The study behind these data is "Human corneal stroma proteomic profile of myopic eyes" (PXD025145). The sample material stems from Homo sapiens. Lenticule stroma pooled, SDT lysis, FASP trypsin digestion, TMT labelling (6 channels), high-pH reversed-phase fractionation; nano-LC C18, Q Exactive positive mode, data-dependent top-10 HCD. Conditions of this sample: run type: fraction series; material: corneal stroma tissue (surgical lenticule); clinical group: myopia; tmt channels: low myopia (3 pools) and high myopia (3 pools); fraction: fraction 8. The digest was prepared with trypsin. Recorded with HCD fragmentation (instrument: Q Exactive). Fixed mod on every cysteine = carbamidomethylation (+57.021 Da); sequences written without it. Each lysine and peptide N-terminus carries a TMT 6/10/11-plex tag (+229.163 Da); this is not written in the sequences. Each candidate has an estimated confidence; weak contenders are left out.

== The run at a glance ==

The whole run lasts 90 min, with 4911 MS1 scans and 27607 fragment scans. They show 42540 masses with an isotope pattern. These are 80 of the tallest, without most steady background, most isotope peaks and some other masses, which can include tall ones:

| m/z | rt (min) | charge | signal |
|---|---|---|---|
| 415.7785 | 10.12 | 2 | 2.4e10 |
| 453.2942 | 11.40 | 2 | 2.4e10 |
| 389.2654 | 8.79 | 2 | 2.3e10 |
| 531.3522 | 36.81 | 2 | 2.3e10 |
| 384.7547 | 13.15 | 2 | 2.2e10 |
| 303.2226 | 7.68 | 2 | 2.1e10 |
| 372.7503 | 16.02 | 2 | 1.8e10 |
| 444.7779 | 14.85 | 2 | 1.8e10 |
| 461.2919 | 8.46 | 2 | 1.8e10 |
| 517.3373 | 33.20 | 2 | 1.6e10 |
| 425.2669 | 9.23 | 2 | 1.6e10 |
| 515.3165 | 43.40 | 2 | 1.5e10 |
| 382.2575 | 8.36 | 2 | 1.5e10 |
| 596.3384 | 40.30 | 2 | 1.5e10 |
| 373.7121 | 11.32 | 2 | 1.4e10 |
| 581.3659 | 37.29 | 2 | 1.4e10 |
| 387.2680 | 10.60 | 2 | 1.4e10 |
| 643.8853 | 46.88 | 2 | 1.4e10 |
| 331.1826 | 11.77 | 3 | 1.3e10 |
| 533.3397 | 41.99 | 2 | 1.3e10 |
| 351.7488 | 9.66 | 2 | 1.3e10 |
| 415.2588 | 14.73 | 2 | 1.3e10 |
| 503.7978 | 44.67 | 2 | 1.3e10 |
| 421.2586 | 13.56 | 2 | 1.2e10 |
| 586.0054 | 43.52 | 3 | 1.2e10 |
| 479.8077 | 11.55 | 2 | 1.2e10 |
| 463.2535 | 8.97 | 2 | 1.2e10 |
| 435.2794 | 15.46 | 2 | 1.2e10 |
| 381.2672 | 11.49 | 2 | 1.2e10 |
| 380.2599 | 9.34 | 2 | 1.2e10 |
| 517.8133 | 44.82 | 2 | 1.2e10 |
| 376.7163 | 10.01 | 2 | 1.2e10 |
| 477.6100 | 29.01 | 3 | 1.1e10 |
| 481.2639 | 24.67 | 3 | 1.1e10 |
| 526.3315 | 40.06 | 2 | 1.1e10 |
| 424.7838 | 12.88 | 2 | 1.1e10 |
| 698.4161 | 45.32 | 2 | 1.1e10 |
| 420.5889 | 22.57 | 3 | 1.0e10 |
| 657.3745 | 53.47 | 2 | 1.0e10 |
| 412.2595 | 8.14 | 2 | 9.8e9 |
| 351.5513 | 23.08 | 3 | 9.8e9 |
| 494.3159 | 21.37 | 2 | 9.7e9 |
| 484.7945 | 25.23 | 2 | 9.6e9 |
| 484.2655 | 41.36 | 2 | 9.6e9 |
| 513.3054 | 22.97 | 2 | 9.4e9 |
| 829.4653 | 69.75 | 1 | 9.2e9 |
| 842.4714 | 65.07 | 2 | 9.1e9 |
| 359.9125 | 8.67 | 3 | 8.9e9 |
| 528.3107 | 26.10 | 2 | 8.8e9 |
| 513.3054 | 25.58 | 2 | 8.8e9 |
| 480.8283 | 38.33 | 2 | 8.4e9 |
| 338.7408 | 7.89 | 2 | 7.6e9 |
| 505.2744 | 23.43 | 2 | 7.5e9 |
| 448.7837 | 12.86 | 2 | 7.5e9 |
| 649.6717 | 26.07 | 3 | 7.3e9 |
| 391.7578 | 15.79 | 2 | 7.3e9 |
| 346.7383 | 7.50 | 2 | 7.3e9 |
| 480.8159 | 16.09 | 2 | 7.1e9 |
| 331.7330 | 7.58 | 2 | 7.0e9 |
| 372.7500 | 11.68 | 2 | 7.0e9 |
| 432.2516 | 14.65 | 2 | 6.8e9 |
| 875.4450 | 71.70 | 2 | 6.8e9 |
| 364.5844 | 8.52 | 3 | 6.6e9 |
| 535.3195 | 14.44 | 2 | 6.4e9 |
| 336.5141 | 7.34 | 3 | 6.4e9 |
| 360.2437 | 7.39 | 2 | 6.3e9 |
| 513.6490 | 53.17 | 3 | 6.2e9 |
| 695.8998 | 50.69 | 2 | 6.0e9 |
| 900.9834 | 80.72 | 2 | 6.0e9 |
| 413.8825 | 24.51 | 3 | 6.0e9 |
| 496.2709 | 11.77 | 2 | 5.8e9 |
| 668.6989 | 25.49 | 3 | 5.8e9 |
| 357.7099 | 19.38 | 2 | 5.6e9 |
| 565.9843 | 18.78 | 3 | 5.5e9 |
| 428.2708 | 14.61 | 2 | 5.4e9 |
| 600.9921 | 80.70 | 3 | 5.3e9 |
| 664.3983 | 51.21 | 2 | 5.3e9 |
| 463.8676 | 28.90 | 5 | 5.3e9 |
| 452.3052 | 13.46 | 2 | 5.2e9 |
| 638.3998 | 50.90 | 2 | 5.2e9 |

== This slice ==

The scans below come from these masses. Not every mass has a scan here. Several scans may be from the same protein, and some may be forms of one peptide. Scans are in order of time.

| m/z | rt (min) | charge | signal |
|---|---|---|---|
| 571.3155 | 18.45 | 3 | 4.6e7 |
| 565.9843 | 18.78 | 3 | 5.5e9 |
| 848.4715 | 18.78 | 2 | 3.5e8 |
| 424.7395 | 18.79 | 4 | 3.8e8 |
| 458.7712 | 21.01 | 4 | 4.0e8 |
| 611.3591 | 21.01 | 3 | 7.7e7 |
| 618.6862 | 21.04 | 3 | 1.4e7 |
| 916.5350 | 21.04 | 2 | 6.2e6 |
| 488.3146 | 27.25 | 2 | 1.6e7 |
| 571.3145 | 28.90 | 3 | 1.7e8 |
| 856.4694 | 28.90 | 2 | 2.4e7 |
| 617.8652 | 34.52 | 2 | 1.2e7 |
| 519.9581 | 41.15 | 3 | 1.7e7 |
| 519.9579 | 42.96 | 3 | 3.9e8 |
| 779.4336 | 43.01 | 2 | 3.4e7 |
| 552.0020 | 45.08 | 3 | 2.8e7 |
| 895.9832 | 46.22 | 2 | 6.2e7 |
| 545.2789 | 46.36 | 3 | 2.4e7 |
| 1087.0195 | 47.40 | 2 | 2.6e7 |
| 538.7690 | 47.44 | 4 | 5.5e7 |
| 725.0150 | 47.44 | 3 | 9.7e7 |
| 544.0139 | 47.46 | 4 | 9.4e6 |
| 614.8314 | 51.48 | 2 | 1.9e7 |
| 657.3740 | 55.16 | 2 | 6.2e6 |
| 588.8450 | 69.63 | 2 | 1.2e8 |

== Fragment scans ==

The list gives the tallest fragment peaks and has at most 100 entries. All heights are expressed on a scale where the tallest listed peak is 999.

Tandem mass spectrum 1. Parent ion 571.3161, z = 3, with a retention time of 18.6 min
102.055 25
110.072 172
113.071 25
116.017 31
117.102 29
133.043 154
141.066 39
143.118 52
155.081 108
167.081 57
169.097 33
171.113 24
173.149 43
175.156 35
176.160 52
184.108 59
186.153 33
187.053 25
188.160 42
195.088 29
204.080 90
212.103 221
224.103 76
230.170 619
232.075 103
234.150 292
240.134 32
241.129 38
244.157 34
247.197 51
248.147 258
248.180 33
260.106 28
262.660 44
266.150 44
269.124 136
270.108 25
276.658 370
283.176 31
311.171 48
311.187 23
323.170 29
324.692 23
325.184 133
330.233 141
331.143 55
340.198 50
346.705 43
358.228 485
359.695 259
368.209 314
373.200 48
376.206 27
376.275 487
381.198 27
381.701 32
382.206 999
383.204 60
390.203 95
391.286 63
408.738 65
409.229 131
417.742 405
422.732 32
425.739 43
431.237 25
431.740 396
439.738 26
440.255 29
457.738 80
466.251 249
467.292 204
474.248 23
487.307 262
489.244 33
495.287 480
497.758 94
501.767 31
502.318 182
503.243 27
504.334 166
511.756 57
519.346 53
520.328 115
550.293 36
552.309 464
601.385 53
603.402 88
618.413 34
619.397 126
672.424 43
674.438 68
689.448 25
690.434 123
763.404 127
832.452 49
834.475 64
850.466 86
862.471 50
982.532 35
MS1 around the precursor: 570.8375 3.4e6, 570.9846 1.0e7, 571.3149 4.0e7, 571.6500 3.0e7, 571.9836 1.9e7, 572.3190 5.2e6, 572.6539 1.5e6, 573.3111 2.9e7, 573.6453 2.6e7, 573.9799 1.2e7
Possible peptides: not identified

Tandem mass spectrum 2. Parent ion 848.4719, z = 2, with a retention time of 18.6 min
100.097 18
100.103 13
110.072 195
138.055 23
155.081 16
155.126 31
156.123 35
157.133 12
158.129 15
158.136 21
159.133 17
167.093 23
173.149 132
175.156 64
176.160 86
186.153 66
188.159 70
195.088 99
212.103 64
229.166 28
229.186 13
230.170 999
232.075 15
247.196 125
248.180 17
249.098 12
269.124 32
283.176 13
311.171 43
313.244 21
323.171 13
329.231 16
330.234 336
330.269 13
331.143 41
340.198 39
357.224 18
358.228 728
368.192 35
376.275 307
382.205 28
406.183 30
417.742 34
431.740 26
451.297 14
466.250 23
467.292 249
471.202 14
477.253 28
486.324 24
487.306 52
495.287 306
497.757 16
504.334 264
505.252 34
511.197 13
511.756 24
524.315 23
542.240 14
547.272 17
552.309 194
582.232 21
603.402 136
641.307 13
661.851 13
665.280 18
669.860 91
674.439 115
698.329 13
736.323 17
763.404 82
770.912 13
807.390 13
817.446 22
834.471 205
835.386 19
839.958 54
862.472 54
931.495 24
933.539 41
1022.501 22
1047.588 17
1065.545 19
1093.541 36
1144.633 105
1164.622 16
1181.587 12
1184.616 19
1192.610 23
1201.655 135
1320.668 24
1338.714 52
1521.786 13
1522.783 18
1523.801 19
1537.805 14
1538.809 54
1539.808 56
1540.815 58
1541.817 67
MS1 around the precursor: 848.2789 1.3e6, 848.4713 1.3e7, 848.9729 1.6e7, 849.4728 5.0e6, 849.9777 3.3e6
Possible peptides:
1) QHGPNVCAVQK - very high
From: Transforming growth factor-beta-induced protein ig-h3 (TGFBI, Q15582)
Ions assigned: 110.072 [immonium H], 155.081 [int(GP)], 167.093 [int(HG-28)], 195.088 [int(HG)], 212.103 [int(PN)], 230.170 [intact tag], 232.075 [int(CA)], 269.124 [int(GPN)], 311.171 [int(PNV)], 330.234 [a1], 331.143 [int(VCA)], 358.228 [b1], 368.192 [int(GPNV)], 376.275 [y1], 382.205 [b5^2+], 406.183 [int(HGPN)], 417.742 [y5^2+], 431.740 [b6^2+], 467.292 [a2], 471.202 [int(PNVC)], 486.324 [y2-18], 487.306 [y2-17], 495.287 [b2], 504.334 [y2], 511.756 [b7^2+], 524.315 [a3], 542.240 [int(PNVCA)], 547.272 [b8^2+], 552.309 [b3], 603.402 [y3], 641.307 [int(PNVCAV)], 669.860 [y10^2+], 674.439 [y4], 763.404 [b5], 817.446 [y5-17], 834.471 [y5], 839.958 [p-17^2+], 862.472 [b6], 933.539 [y6], 1022.501 [b7], 1047.588 [y7], 1065.545 [a8], 1093.541 [b8], 1144.633 [y8], 1192.610 [b9], 1201.655 [y9], 1320.668 [b10], 1338.714 [y10]

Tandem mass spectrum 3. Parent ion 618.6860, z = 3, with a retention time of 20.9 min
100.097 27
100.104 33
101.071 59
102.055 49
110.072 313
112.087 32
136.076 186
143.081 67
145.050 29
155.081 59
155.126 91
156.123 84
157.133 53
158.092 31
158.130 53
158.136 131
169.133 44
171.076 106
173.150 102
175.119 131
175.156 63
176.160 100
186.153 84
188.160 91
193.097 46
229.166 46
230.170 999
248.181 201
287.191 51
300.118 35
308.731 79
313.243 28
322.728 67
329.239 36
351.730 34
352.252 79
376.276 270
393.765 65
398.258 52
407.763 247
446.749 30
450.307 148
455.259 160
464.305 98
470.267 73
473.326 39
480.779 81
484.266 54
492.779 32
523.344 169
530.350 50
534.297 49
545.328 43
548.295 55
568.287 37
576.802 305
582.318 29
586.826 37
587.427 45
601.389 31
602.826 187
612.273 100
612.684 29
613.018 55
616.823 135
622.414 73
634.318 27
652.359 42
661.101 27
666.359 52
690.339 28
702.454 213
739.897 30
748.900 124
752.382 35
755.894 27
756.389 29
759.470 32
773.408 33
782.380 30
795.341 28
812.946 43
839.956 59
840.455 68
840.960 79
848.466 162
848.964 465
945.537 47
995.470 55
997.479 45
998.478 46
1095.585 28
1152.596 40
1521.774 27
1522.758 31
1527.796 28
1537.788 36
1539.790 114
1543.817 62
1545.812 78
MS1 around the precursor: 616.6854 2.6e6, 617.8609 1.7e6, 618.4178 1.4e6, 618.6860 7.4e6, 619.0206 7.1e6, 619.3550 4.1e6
Possible peptides:
1) KDNEQHVFK plus a sodium ion in place of a proton (+21.982 Da), site not determined - high
From: Complement factor B (CFB, P00751)
Ions assigned: 101.071 [immonium Q], 110.072 [immonium H], 230.170 [intact tag], 351.730 [b2^2+], 376.276 [y1], 484.266 [b4^2+], 523.344 [y2], 548.295 [b5^2+], 568.287 [y7-17^2+], 576.802 [y7^2+], 587.427 [b1], 612.684 [p-18^3+], 613.018 [p-17^3+], 616.823 [b6^2+], 622.414 [y3], 634.318 [y8^2+], 666.359 [b7^2+], 702.454 [b2], 739.897 [b8^2+], 759.470 [y4], 1095.585 [b5], 1152.596 [y7]

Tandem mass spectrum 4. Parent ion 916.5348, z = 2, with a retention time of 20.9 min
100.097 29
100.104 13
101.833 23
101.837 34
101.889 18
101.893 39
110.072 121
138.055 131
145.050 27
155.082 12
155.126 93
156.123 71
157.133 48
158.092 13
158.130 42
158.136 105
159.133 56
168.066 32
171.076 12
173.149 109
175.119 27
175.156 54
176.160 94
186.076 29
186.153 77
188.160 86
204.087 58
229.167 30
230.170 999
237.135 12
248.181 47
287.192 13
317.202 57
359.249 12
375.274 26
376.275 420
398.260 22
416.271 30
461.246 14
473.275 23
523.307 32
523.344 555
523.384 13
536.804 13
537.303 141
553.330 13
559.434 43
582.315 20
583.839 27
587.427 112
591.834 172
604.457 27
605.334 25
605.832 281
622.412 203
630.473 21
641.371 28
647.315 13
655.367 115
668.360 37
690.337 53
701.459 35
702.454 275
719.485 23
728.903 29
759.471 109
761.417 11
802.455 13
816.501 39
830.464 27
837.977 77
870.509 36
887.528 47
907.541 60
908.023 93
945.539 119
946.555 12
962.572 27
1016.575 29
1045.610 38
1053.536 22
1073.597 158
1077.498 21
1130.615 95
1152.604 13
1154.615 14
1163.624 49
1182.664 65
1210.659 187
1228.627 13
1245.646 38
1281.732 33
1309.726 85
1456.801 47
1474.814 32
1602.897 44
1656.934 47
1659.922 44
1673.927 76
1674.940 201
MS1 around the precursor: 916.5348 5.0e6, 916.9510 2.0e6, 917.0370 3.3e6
Compared with scan 3, this peptide measures about 21.98 Da lighter. The peaks in common include scan 3's b1, b2, y1, y2, y3 and y4. Moved by the same mass, divided by the ion's charge: that scan's b4^2+ to 473.275, b5 to 1073.597, b5^2+ to 537.303, b6^2+ to 605.832, b7^2+ to 655.367.
Possible peptides:
1) KDNEQHVFK - very high
From: Complement factor B (CFB, P00751)
Ions assigned: 110.072 [immonium H], 230.170 [intact tag], 237.135 [int(HV)], 359.249 [y1-17], 376.275 [y1], 473.275 [b4^2+], 523.344 [y2], 537.303 [b5^2+], 559.434 [a1], 587.427 [b1], 605.832 [b6^2+], 622.412 [y3], 655.367 [b7^2+], 702.454 [b2], 728.903 [b8^2+], 759.471 [y4], 816.501 [b3], 870.509 [y5-17], 887.528 [y5], 908.023 [p-17^2+], 945.539 [b4], 1016.575 [y6], 1045.610 [a5], 1073.597 [b5], 1130.615 [y7], 1182.664 [a6], 1210.659 [b6], 1245.646 [y8], 1281.732 [a7], 1309.726 [b7], 1456.801 [b8]

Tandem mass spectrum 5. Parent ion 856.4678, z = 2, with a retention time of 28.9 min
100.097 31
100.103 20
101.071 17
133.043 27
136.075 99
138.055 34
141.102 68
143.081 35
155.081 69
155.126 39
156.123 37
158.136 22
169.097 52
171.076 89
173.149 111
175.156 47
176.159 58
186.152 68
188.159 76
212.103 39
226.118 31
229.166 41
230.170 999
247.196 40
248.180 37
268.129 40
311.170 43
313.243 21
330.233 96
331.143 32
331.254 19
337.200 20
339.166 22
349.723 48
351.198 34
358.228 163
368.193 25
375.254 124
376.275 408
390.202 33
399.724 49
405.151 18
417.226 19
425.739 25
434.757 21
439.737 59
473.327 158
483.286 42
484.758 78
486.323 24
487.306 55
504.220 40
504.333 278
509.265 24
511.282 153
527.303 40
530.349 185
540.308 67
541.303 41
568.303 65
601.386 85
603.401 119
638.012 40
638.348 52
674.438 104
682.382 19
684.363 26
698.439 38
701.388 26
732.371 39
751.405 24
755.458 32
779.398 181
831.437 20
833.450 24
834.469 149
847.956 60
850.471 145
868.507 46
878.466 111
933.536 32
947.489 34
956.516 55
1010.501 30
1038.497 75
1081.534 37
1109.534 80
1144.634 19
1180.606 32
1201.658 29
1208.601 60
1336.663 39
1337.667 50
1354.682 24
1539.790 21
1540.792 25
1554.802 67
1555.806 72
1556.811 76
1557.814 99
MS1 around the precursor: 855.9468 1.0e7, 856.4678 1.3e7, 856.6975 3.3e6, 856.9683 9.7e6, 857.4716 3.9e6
Compared with scan 2, this peptide measures about 15.99 Da heavier. Recurring here: scan 2's y1, y2, y3, y4, y5, y6, y8 and y9. Shifted by that mass, divided by the ion's charge: that scan's b2 to 511.282, b3 to 568.303, b5 to 779.398, b5^2+ to 390.202, b6 to 878.466.
Possible peptides:
1) QH(+15.99)GPNVCAVQK - high
From: Transforming growth factor-beta-induced protein ig-h3 (TGFBI, Q15582)
Ions assigned: 101.071 [immonium Q], 133.043 [immonium C(cam)], 230.170 [intact tag], 311.170 [int(PNV)], 330.233 [a1], 331.143 [int(VCA)], 358.228 [b1], 368.193 [int(GPNV)], 376.275 [y1], 390.202 [b5^2+], 439.737 [b6^2+], 483.286 [a2], 486.323 [y2-18], 487.306 [y2-17], 504.333 [y2], 511.282 [b2], 540.308 [a3], 568.303 [b3], 603.401 [y3], 674.438 [y4], 751.405 [a5], 779.398 [b5], 834.469 [y5], 847.956 [p-17^2+], 850.471 [a6], 878.466 [b6], 933.536 [y6], 1010.501 [a7], 1038.497 [b7], 1081.534 [a8], 1109.534 [b8], 1144.634 [y8], 1180.606 [a9], 1201.658 [y9], 1208.601 [b9], 1336.663 [b10], 1337.667 [b10 13C]

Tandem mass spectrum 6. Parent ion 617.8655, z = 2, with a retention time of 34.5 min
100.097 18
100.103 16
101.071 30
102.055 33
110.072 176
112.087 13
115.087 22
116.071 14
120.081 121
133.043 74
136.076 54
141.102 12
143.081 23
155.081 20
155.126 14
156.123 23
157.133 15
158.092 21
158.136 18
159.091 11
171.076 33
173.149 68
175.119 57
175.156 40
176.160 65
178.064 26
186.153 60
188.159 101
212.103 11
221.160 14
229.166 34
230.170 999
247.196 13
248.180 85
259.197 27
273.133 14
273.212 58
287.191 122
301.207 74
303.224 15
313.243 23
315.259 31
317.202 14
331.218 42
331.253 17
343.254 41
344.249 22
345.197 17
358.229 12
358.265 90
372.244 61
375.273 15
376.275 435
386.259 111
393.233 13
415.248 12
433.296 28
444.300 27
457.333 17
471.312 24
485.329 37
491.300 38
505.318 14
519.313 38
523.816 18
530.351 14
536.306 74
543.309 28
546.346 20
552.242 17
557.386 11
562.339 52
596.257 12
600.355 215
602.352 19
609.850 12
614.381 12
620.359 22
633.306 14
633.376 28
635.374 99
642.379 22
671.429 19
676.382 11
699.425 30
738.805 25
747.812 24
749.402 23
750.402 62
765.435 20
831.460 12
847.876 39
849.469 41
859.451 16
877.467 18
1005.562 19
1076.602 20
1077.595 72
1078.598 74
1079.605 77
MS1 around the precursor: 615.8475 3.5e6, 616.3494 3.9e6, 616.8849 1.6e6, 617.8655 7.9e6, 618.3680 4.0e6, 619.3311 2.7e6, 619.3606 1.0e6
Possible peptides:
1) GVVDVCK - very high
From: Complement factor B (CFB, P00751)
Ions assigned: 133.043 [immonium C(cam)], 230.170 [intact tag], 259.197 [a1], 287.191 [b1], 358.265 [a2], 376.275 [y1], 386.259 [b2], 457.333 [a3], 485.329 [b3], 536.306 [y2], 600.355 [b4], 635.374 [y3], 671.429 [a5], 699.425 [b5], 750.402 [y4], 831.460 [y5-18], 849.469 [y5], 859.451 [b6]

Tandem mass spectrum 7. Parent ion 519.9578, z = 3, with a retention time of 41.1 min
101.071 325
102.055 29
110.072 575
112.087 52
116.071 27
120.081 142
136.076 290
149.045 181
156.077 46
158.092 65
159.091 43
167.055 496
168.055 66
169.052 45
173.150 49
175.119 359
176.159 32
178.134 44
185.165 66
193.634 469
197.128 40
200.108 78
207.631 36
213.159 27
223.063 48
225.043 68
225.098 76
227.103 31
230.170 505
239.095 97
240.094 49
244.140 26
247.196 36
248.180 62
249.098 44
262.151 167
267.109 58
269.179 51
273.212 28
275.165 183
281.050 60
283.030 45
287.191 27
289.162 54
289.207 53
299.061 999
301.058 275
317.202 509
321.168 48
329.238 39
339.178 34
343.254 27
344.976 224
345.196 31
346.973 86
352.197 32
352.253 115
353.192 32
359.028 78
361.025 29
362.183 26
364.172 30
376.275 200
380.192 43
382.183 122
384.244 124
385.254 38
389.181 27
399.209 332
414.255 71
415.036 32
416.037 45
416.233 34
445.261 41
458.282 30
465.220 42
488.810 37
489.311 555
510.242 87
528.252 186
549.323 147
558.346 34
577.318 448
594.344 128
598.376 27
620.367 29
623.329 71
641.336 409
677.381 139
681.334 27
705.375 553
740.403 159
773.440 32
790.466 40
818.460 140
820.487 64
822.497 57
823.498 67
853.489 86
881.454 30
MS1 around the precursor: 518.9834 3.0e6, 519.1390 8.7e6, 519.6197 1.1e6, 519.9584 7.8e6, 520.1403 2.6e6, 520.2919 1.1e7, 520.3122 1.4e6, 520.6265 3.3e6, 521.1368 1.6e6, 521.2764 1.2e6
Possible peptides:
1) SPYQLVLQ(+0.98)HSR - very high
From: Transforming growth factor-beta-induced protein ig-h3 (TGFBI, Q15582)
Ions assigned: 101.071 [immonium Q], 110.072 [immonium H], 112.087 [immonium R-17], 136.076 [immonium Y], 158.092 [y1-17], 175.119 [y1], 200.108 [y3^2+], 230.170 [intact tag], 244.140 [y2-18], 262.151 [y2], 289.207 [a1], 317.202 [b1], 321.168 [y5^2+], 380.192 [int(LQ(+0.98)H)], 382.183 [y3-17], 389.181 [int(PYQ)], 399.209 [y3], 414.255 [b2], 510.242 [y4-18], 528.252 [y4], 549.323 [a3], 577.318 [b3], 623.329 [y5-18], 641.336 [y5], 677.381 [a4], 705.375 [b4], 740.403 [y6], 790.466 [a5], 818.460 [b5], 853.489 [y7]

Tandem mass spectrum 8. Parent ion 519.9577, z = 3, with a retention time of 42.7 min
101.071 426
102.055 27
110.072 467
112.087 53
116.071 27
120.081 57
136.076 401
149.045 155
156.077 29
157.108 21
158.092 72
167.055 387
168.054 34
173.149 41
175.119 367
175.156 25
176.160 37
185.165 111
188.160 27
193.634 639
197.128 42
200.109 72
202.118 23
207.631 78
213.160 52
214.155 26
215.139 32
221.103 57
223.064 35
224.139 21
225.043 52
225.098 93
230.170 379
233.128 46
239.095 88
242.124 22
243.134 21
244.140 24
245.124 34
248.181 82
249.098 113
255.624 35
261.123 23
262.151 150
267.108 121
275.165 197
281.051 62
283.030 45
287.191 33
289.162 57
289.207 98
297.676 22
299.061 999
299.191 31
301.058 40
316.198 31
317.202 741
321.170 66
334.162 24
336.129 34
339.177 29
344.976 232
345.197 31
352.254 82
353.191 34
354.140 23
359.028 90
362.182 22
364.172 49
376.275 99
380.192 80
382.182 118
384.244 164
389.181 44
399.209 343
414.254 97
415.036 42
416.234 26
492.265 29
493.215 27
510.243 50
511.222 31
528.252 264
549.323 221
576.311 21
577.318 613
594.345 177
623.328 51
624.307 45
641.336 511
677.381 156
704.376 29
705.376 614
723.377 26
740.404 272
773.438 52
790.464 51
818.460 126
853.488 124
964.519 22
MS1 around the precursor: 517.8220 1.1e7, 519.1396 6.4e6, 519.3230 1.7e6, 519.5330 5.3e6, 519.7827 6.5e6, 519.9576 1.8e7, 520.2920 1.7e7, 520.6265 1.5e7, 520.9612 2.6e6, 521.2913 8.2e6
Same precursor as scan 7, but 2 min later. Recurring here: scan 7's y2, y3, y3^2+, y4, y5, y5^2+, y6 and y7.
Possible peptides:
1) SPYQLVLQ(+0.98)HSR - very high
From: Transforming growth factor-beta-induced protein ig-h3 (TGFBI, Q15582)
Ions assigned: 101.071 [immonium Q], 110.072 [immonium H], 112.087 [immonium R-17], 136.076 [immonium Y], 157.108 [y1-18], 158.092 [y1-17], 175.119 [y1], 185.165 [int(LV-28)], 200.109 [y3^2+], 213.160 [int(LV)], 215.139 [int(LQ(+0.98)-28)], 225.098 [int(HS)], 230.170 [intact tag], 233.128 [int(PY-28)], 243.134 [int(LQ(+0.98))], 244.140 [y2-18], 245.124 [y2-17], 255.624 [y4-18^2+], 261.123 [int(PY)], 262.151 [y2], 267.108 [int(Q(+0.98)H)], 289.207 [a1], 317.202 [b1], 321.170 [y5^2+], 336.129 [int(Q(+0.98)HS-18)], 354.140 [int(Q(+0.98)HS)], 380.192 [int(LQ(+0.98)H)], 382.182 [y3-17], 389.181 [int(PYQ)], 399.209 [y3], 414.254 [b2], 510.243 [y4-18], 511.222 [y4-17], 528.252 [y4], 549.323 [a3], 577.318 [b3], 623.328 [y5-18], 624.307 [y5-17], 641.336 [y5], 677.381 [a4], 705.376 [b4], 723.377 [y6-17], 740.404 [y6], 790.464 [a5], 818.460 [b5], 853.488 [y7], 964.519 [y8-17]

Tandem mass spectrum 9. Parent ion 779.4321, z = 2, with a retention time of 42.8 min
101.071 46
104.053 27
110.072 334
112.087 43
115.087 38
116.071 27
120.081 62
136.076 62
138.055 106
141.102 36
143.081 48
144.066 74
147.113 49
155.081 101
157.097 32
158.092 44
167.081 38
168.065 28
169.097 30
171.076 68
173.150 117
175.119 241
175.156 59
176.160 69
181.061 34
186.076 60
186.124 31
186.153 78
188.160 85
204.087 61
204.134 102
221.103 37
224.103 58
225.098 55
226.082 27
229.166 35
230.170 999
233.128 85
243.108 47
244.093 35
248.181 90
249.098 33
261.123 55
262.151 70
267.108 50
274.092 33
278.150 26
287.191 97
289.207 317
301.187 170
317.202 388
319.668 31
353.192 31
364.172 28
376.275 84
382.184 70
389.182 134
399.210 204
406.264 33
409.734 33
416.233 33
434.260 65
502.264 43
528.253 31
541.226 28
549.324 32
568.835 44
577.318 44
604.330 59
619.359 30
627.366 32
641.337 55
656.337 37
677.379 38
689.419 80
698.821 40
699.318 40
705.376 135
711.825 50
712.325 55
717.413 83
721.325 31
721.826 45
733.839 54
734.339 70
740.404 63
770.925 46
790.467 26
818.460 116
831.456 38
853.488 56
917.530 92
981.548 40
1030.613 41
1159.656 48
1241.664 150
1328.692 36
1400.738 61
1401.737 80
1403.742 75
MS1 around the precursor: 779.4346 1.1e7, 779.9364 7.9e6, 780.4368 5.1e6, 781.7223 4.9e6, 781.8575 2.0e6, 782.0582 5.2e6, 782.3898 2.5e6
The same neutral mass as scan 8, at another charge and at about the same time. Recurring here: scan 8's b5, y1, y2, y3, y4, y5, y6 and y7.
Possible peptides:
1) SPYQLVLQ(+0.98)HSR - very high
From: Transforming growth factor-beta-induced protein ig-h3 (TGFBI, Q15582)
Ions assigned: 101.071 [immonium Q], 110.072 [immonium H], 112.087 [immonium R-17], 136.076 [immonium Y], 158.092 [y1-17], 175.119 [y1], 230.170 [intact tag], 262.151 [y2], 289.207 [a1], 317.202 [b1], 382.184 [y3-17], 389.182 [int(PYQ)], 399.210 [y3], 502.264 [int(PYQL)], 528.253 [y4], 549.324 [a3], 577.318 [b3], 641.337 [y5], 677.379 [a4], 705.376 [b4], 740.404 [y6], 770.925 [p-17^2+], 790.467 [a5], 818.460 [b5], 853.488 [y7], 917.530 [b6], 981.548 [y8], 1030.613 [b7], 1159.656 [b8], 1241.664 [y10]

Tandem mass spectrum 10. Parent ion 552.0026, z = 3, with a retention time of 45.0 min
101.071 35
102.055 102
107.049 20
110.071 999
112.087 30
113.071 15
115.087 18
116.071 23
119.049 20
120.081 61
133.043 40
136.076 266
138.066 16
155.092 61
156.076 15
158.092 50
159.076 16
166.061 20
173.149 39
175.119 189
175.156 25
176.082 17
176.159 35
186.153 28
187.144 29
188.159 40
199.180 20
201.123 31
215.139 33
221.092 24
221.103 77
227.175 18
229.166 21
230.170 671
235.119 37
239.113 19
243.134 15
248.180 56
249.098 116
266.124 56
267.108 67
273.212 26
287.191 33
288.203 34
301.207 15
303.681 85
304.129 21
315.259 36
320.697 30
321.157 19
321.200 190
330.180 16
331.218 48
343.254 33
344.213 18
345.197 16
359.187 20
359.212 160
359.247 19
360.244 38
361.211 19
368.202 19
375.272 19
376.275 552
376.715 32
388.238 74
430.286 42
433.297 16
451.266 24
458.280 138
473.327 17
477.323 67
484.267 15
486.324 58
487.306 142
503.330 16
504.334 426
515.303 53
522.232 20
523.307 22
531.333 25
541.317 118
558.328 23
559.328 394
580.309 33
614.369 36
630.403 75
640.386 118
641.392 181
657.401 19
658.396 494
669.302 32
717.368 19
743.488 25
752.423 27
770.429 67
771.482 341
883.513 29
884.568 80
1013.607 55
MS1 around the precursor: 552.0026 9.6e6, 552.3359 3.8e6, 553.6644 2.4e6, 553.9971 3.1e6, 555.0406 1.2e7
Possible peptides:
1) EVTVLLEHQK - very high
From: Desmocollin-3 (DSC3, Q14574), a common contaminant
Ions assigned: 101.071 [immonium Q], 102.055 [immonium E], 110.071 [immonium H], 199.180 [int(LL-28)], 201.123 [int(VT)], 215.139 [int(LE-28)], 227.175 [int(LL)], 230.170 [intact tag], 239.113 [int(EH-28)], 243.134 [int(LE)], 249.098 [int(EH-18)], 266.124 [int(HQ)], 267.108 [int(EH)], 321.200 [y3^2+], 331.218 [a1], 359.212 [b1], 359.247 [y1-17], 376.275 [y1], 376.715 [y4-18^2+], 430.286 [a2], 458.280 [b2], 486.324 [y2-18], 487.306 [y2-17], 504.334 [y2], 531.333 [a3], 541.317 [b3-18], 559.328 [b3], 630.403 [a4], 640.386 [b4-18], 641.392 [y3], 658.396 [b4], 743.488 [a5], 752.423 [y4-18], 770.429 [y4], 771.482 [b5], 883.513 [y5], 884.568 [b6], 1013.607 [b7]

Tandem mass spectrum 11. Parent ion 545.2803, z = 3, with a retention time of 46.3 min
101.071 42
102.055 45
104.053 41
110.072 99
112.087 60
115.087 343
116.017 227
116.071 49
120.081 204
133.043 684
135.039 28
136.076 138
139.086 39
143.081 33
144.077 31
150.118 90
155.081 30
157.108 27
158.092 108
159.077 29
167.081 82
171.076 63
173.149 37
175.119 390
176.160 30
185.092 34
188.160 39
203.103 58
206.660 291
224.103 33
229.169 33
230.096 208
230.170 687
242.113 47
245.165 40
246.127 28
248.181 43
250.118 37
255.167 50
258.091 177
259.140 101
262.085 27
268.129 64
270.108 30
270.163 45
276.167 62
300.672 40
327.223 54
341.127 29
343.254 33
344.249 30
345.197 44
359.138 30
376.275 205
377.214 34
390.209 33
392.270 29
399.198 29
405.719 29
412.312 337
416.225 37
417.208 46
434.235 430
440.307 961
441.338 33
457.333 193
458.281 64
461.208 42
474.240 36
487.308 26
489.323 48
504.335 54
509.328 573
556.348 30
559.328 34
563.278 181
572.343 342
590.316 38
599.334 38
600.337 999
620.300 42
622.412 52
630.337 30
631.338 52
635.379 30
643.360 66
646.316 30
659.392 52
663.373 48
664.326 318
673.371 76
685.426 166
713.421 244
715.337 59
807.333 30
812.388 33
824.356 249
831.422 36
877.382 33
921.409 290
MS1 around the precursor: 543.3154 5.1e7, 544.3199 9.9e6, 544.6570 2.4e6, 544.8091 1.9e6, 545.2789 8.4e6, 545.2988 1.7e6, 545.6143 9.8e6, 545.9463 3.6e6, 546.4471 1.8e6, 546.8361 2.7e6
Possible peptides:
1) PICLPCTEGTTR - very high
From: Complement factor B (CFB, P00751)
Ions assigned: 102.055 [immonium E], 112.087 [immonium R-17], 133.043 [immonium C(cam)], 157.108 [y1-18], 158.092 [y1-17], 159.077 [int(GT)], 175.119 [y1], 185.092 [int(TT-18)], 203.103 [int(TT)], 230.096 [int(PC-28)], 230.170 [intact tag], 258.091 [int(PC)], 259.140 [y2-17], 262.085 [int(CT)], 276.167 [y2], 327.223 [b1], 341.127 [int(PCT-18)], 359.138 [int(PCT)], 377.214 [y3], 412.312 [a2], 416.225 [y4-18], 417.208 [y4-17], 434.235 [y4], 440.307 [b2], 461.208 [y8^2+], 563.278 [y5], 572.343 [a3], 600.337 [b3], 646.316 [y6-18], 664.326 [y6], 685.426 [a4], 713.421 [b4], 807.333 [y7-17], 824.356 [y7], 921.409 [y8]

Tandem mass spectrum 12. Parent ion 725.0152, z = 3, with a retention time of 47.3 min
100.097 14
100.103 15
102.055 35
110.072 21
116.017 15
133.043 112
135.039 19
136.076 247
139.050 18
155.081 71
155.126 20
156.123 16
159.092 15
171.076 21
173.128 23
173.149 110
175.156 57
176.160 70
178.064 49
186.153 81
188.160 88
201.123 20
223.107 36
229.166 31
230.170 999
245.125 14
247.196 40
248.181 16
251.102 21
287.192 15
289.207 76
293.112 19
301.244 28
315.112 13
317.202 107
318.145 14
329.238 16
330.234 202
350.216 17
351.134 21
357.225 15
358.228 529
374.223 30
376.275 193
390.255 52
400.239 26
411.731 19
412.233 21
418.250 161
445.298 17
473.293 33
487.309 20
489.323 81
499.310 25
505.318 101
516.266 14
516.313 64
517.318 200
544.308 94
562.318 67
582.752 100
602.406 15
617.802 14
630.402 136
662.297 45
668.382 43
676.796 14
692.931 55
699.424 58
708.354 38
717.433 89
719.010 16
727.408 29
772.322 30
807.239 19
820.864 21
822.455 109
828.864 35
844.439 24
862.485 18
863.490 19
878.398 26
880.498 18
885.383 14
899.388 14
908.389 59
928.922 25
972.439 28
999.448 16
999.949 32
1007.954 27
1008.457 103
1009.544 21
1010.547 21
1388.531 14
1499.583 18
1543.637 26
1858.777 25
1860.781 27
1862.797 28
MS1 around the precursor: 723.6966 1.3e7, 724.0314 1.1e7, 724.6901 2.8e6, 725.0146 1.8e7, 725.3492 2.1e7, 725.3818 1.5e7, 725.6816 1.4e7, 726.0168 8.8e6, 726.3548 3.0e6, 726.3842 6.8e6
Possible peptides:
1) STVISYECCPGYEK, carrying a sodium ion in place of a proton (+21.982 Da) at an undetermined site - high
From: Transforming growth factor-beta-induced protein ig-h3 (TGFBI, Q15582)
Ions assigned: 102.055 [immonium E], 133.043 [immonium C(cam)], 136.076 [immonium Y], 230.170 [intact tag], 289.207 [a1], 315.112 [int(CPG)], 317.202 [b1], 318.145 [int(PGY)], 376.275 [y1], 390.255 [a2], 400.239 [b2-18], 411.731 [y5^2+], 418.250 [b2], 487.309 [y2-18], 489.323 [a3], 499.310 [b3-18], 505.318 [y2], 517.318 [b3], 602.406 [a4], 630.402 [b4], 668.382 [y3], 699.424 [b5-18], 717.433 [b5], 719.010 [p-18^3+], 772.322 [y10^2+], 822.455 [y5], 828.864 [y11^2+], 862.485 [b6-18], 863.490 [b6-18 13C], 878.398 [y12^2+], 880.498 [b6], 928.922 [y13^2+], 1543.637 [y10]

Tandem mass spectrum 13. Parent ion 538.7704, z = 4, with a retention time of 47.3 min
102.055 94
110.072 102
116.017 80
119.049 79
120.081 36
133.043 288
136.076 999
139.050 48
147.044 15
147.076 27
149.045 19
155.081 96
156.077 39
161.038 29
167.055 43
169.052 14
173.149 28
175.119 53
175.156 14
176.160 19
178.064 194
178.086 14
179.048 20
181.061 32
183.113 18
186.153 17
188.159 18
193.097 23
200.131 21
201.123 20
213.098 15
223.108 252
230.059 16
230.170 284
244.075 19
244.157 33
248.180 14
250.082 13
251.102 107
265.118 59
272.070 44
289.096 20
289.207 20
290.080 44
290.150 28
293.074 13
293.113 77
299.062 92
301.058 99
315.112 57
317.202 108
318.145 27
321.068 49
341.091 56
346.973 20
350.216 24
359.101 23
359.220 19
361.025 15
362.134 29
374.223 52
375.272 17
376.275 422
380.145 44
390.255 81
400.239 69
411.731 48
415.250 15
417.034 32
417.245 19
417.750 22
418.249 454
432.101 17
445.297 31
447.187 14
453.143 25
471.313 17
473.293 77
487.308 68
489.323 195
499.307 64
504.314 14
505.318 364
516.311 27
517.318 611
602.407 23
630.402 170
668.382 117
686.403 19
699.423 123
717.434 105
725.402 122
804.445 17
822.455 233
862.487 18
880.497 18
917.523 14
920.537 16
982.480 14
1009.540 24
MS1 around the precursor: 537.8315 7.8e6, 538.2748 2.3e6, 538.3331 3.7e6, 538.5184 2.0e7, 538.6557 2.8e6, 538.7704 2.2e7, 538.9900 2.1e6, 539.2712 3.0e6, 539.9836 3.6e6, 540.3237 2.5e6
Possible peptides:
1) STVISYECCPGYEK as its M+1 isotope - very high
From: Transforming growth factor-beta-induced protein ig-h3 (TGFBI, Q15582)
Ions assigned: 102.055 [immonium E], 133.043 [immonium C(cam)], 136.076 [immonium Y], 155.081 [int(PG)], 183.113 [int(TV-18)], 201.123 [int(TV)], 223.108 [int(SY-28)], 230.170 [intact tag], 244.157 [y2-18^2+], 251.102 [int(SY)], 265.118 [int(YE-28)], 272.070 [int(EC-18)], 289.207 [a1], 290.080 [int(EC)], 293.074 [int(CC-28)], 293.113 [int(YE)], 315.112 [int(CPG)], 317.202 [b1], 318.145 [int(PGY)], 321.068 [int(CC)], 362.134 [int(SYE-18)], 376.275 [y1], 380.145 [int(SYE)], 390.255 [a2], 400.239 [b2-18], 411.731 [y5^2+], 418.249 [b2], 447.187 [int(PGYE)], 453.143 [int(YEC)], 487.308 [y2-18], 489.323 [a3], 499.307 [b3-18], 505.318 [y2], 517.318 [b3], 602.407 [a4], 630.402 [b4], 668.382 [y3], 699.423 [b5-18], 717.434 [b5], 725.402 [y4], 804.445 [y5-18], 822.455 [y5], 862.487 [b6-18], 880.497 [b6], 982.480 [y6], 1009.540 [b7]

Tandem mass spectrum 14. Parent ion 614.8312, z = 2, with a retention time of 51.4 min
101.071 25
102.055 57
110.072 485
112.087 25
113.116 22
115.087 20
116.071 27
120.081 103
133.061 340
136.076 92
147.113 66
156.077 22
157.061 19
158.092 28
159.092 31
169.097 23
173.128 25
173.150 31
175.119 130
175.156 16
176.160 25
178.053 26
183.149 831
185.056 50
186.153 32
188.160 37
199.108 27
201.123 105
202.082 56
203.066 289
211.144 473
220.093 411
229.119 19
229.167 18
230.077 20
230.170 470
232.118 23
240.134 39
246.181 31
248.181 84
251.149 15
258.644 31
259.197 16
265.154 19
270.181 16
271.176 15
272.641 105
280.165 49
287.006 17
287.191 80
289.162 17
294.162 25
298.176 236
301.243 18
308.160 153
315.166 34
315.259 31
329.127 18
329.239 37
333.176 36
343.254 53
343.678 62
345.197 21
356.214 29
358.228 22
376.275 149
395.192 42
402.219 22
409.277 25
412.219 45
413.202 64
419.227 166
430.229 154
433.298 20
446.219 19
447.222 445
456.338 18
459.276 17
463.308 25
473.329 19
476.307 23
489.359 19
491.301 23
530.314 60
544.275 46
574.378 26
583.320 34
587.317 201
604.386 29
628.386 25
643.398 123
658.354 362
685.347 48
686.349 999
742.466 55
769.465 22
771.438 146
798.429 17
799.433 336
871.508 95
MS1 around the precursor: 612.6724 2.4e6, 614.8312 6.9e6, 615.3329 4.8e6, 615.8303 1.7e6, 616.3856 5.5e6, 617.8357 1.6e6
Possible peptides:
1) GCPAALPLSN - very high
From: Transforming growth factor-beta-induced protein ig-h3 (TGFBI, Q15582)
Ions assigned: 133.061 [y1], 202.082 [y2-18], 203.066 [y2-17], 220.093 [y2], 230.170 [intact tag], 240.134 [int(PAA)], 259.197 [a1], 280.165 [int(PLS-18)], 287.191 [b1], 298.176 [int(PLS)], 315.166 [y3-18], 329.127 [int(CPA)], 333.176 [y3], 412.219 [y4-18], 413.202 [y4-17], 419.227 [a2], 430.229 [y4], 447.222 [b2], 544.275 [b3], 658.354 [a5], 686.349 [b5], 771.438 [a6], 799.433 [b6]

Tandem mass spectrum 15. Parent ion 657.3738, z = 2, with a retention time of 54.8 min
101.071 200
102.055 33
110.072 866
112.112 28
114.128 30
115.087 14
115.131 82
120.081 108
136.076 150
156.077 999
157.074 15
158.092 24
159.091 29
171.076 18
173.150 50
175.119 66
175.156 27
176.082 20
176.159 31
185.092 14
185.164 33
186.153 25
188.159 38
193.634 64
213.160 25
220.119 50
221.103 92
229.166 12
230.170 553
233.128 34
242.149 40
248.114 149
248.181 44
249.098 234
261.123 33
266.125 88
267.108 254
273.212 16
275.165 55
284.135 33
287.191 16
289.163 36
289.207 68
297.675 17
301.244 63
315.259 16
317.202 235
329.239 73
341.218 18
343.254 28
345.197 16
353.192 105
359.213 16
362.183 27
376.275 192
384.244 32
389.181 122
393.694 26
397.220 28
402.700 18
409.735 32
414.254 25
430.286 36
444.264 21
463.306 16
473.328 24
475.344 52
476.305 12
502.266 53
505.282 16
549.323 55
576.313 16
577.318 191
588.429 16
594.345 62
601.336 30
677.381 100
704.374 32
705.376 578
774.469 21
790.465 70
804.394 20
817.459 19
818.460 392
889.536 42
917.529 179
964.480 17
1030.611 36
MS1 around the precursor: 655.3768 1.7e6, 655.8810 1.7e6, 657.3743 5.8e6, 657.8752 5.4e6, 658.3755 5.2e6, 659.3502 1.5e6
Compared with scan 9, the neutral mass is about 244.12 Da lighter. The peaks in common include scan 9's b1, b3, b4, b5, b6 and b7. Shifted by that mass: scan 9's y4 to 284.135 (y2 here), y5 to 397.220 (y3 here).
Possible peptides:
1) SPYQLVLQH - very high
From: Transforming growth factor-beta-induced protein ig-h3 (TGFBI, Q15582)
Ions assigned: 101.071 [immonium Q], 110.072 [immonium H], 136.076 [immonium Y], 156.077 [y1], 185.164 [int(LV-28)], 213.160 [int(LV)], 230.170 [intact tag], 233.128 [int(PY-28)], 242.149 [int(QL)], 261.123 [int(PY)], 266.125 [y2-18], 267.108 [y2-17], 284.135 [y2], 289.207 [a1], 317.202 [b1], 341.218 [int(QLV)], 389.181 [int(PYQ)], 397.220 [y3], 414.254 [b2], 502.266 [int(PYQL)], 549.323 [a3], 577.318 [b3], 601.336 [int(PYQLV)], 677.381 [a4], 705.376 [b4], 790.465 [a5], 818.460 [b5], 889.536 [a6], 917.529 [b6], 1030.611 [b7]

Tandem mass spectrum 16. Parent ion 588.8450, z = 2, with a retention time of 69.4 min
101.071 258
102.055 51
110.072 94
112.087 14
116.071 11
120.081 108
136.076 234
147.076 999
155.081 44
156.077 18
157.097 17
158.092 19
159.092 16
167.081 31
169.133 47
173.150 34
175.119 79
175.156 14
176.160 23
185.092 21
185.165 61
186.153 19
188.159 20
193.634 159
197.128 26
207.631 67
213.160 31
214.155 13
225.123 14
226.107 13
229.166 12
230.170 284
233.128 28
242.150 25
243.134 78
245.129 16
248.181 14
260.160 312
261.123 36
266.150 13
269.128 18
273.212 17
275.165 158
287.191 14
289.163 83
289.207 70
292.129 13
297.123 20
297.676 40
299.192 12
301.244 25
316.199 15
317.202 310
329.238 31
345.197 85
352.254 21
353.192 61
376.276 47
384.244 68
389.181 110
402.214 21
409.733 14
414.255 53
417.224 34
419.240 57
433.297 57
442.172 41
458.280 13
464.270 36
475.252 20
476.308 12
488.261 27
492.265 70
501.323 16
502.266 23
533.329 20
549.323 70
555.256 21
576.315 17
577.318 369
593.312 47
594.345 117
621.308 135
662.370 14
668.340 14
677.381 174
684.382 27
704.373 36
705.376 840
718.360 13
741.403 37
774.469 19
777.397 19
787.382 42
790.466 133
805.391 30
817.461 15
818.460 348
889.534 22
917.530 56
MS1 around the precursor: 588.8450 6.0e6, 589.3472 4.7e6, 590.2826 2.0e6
Relative to scan 15, this peptide measures about 137.06 Da lighter. Recurring here: that scan's b1, b2, b3, b4, b5 and b6. Moved by the same mass: scan 15's y2 to 147.076 (y1 here), y3 to 260.160 (y2 here).
Possible peptides:
1) SPYQLVLQ - very high
From: Transforming growth factor-beta-induced protein ig-h3 (TGFBI, Q15582)
Ions assigned: 101.071 [immonium Q], 136.076 [immonium Y], 147.076 [y1], 185.165 [int(LV-28)], 213.160 [int(LV)], 230.170 [intact tag], 233.128 [int(PY-28)], 242.150 [y2-18], 243.134 [y2-17], 260.160 [y2], 261.123 [int(PY)], 289.207 [a1], 292.129 [int(YQ)], 317.202 [b1], 389.181 [int(PYQ)], 414.255 [b2], 502.266 [int(PYQL)], 549.323 [a3], 577.318 [b3], 677.381 [a4], 705.376 [b4], 790.466 [a5], 818.460 [b5], 889.534 [a6], 917.530 [b6]

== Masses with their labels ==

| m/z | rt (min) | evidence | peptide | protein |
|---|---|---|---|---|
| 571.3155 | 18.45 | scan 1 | unassigned | - |
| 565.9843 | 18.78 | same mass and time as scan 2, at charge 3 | QHGPNVCAVQK | TGFBI |
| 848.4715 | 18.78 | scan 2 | QHGPNVCAVQK | TGFBI |
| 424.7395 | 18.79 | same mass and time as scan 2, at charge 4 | QHGPNVCAVQK | TGFBI |
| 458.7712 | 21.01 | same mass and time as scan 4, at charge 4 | KDNEQHVFK | CFB |
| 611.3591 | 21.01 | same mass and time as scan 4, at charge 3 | KDNEQHVFK | CFB |
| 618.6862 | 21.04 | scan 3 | KDNEQHVFK + a sodium ion in place of a proton (+21.982 Da) (site open) | CFB |
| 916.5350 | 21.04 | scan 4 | KDNEQHVFK | CFB |
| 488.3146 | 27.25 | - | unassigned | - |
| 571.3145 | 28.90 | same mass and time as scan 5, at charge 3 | QH(+15.99)GPNVCAVQK | TGFBI |
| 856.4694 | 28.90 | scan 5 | QH(+15.99)GPNVCAVQK | TGFBI |
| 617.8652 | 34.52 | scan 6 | GVVDVCK | CFB |
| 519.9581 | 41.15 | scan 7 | SPYQLVLQ(+0.98)HSR | TGFBI |
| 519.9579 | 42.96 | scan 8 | SPYQLVLQ(+0.98)HSR | TGFBI |
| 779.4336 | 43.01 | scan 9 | SPYQLVLQ(+0.98)HSR | TGFBI |
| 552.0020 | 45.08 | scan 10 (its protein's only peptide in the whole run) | EVTVLLEHQK | DSC3, a contaminant (rests on one peptide) |
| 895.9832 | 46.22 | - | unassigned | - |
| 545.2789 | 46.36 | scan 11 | PICLPCTEGTTR | CFB |
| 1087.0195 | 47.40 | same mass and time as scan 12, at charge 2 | STVISYECCPGYEK with a sodium ion in place of a proton (+21.982 Da); the site is not settled | TGFBI |
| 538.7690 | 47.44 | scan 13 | STVISYECCPGYEK as its M+1 isotope | TGFBI |
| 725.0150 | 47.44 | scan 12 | STVISYECCPGYEK + a sodium ion in place of a proton (+21.982 Da) (site open) | TGFBI |
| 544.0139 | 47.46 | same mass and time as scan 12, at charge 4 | STVISYECCPGYEK plus a sodium ion in place of a proton (+21.982 Da), site not determined | TGFBI |
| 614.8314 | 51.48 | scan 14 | GCPAALPLSN | TGFBI |
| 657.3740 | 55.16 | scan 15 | SPYQLVLQH | TGFBI |
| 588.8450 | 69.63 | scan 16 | SPYQLVLQ | TGFBI |

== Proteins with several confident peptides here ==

- Scans 2, 5, 7, 8, 9, 12, 13, 14, 15 and 16: 6 peptides of Transforming growth factor-beta-induced protein ig-h3 (TGFBI, Q15582). These scans cover residues 28-38, 43-53, 77-90 and 96-105 of its 683 residues.
- Scans 3, 4, 6 and 11: 3 peptides of Complement factor B (CFB, P00751). These scans cover residues 446-454, 594-605 and 720-726 of its 764 residues.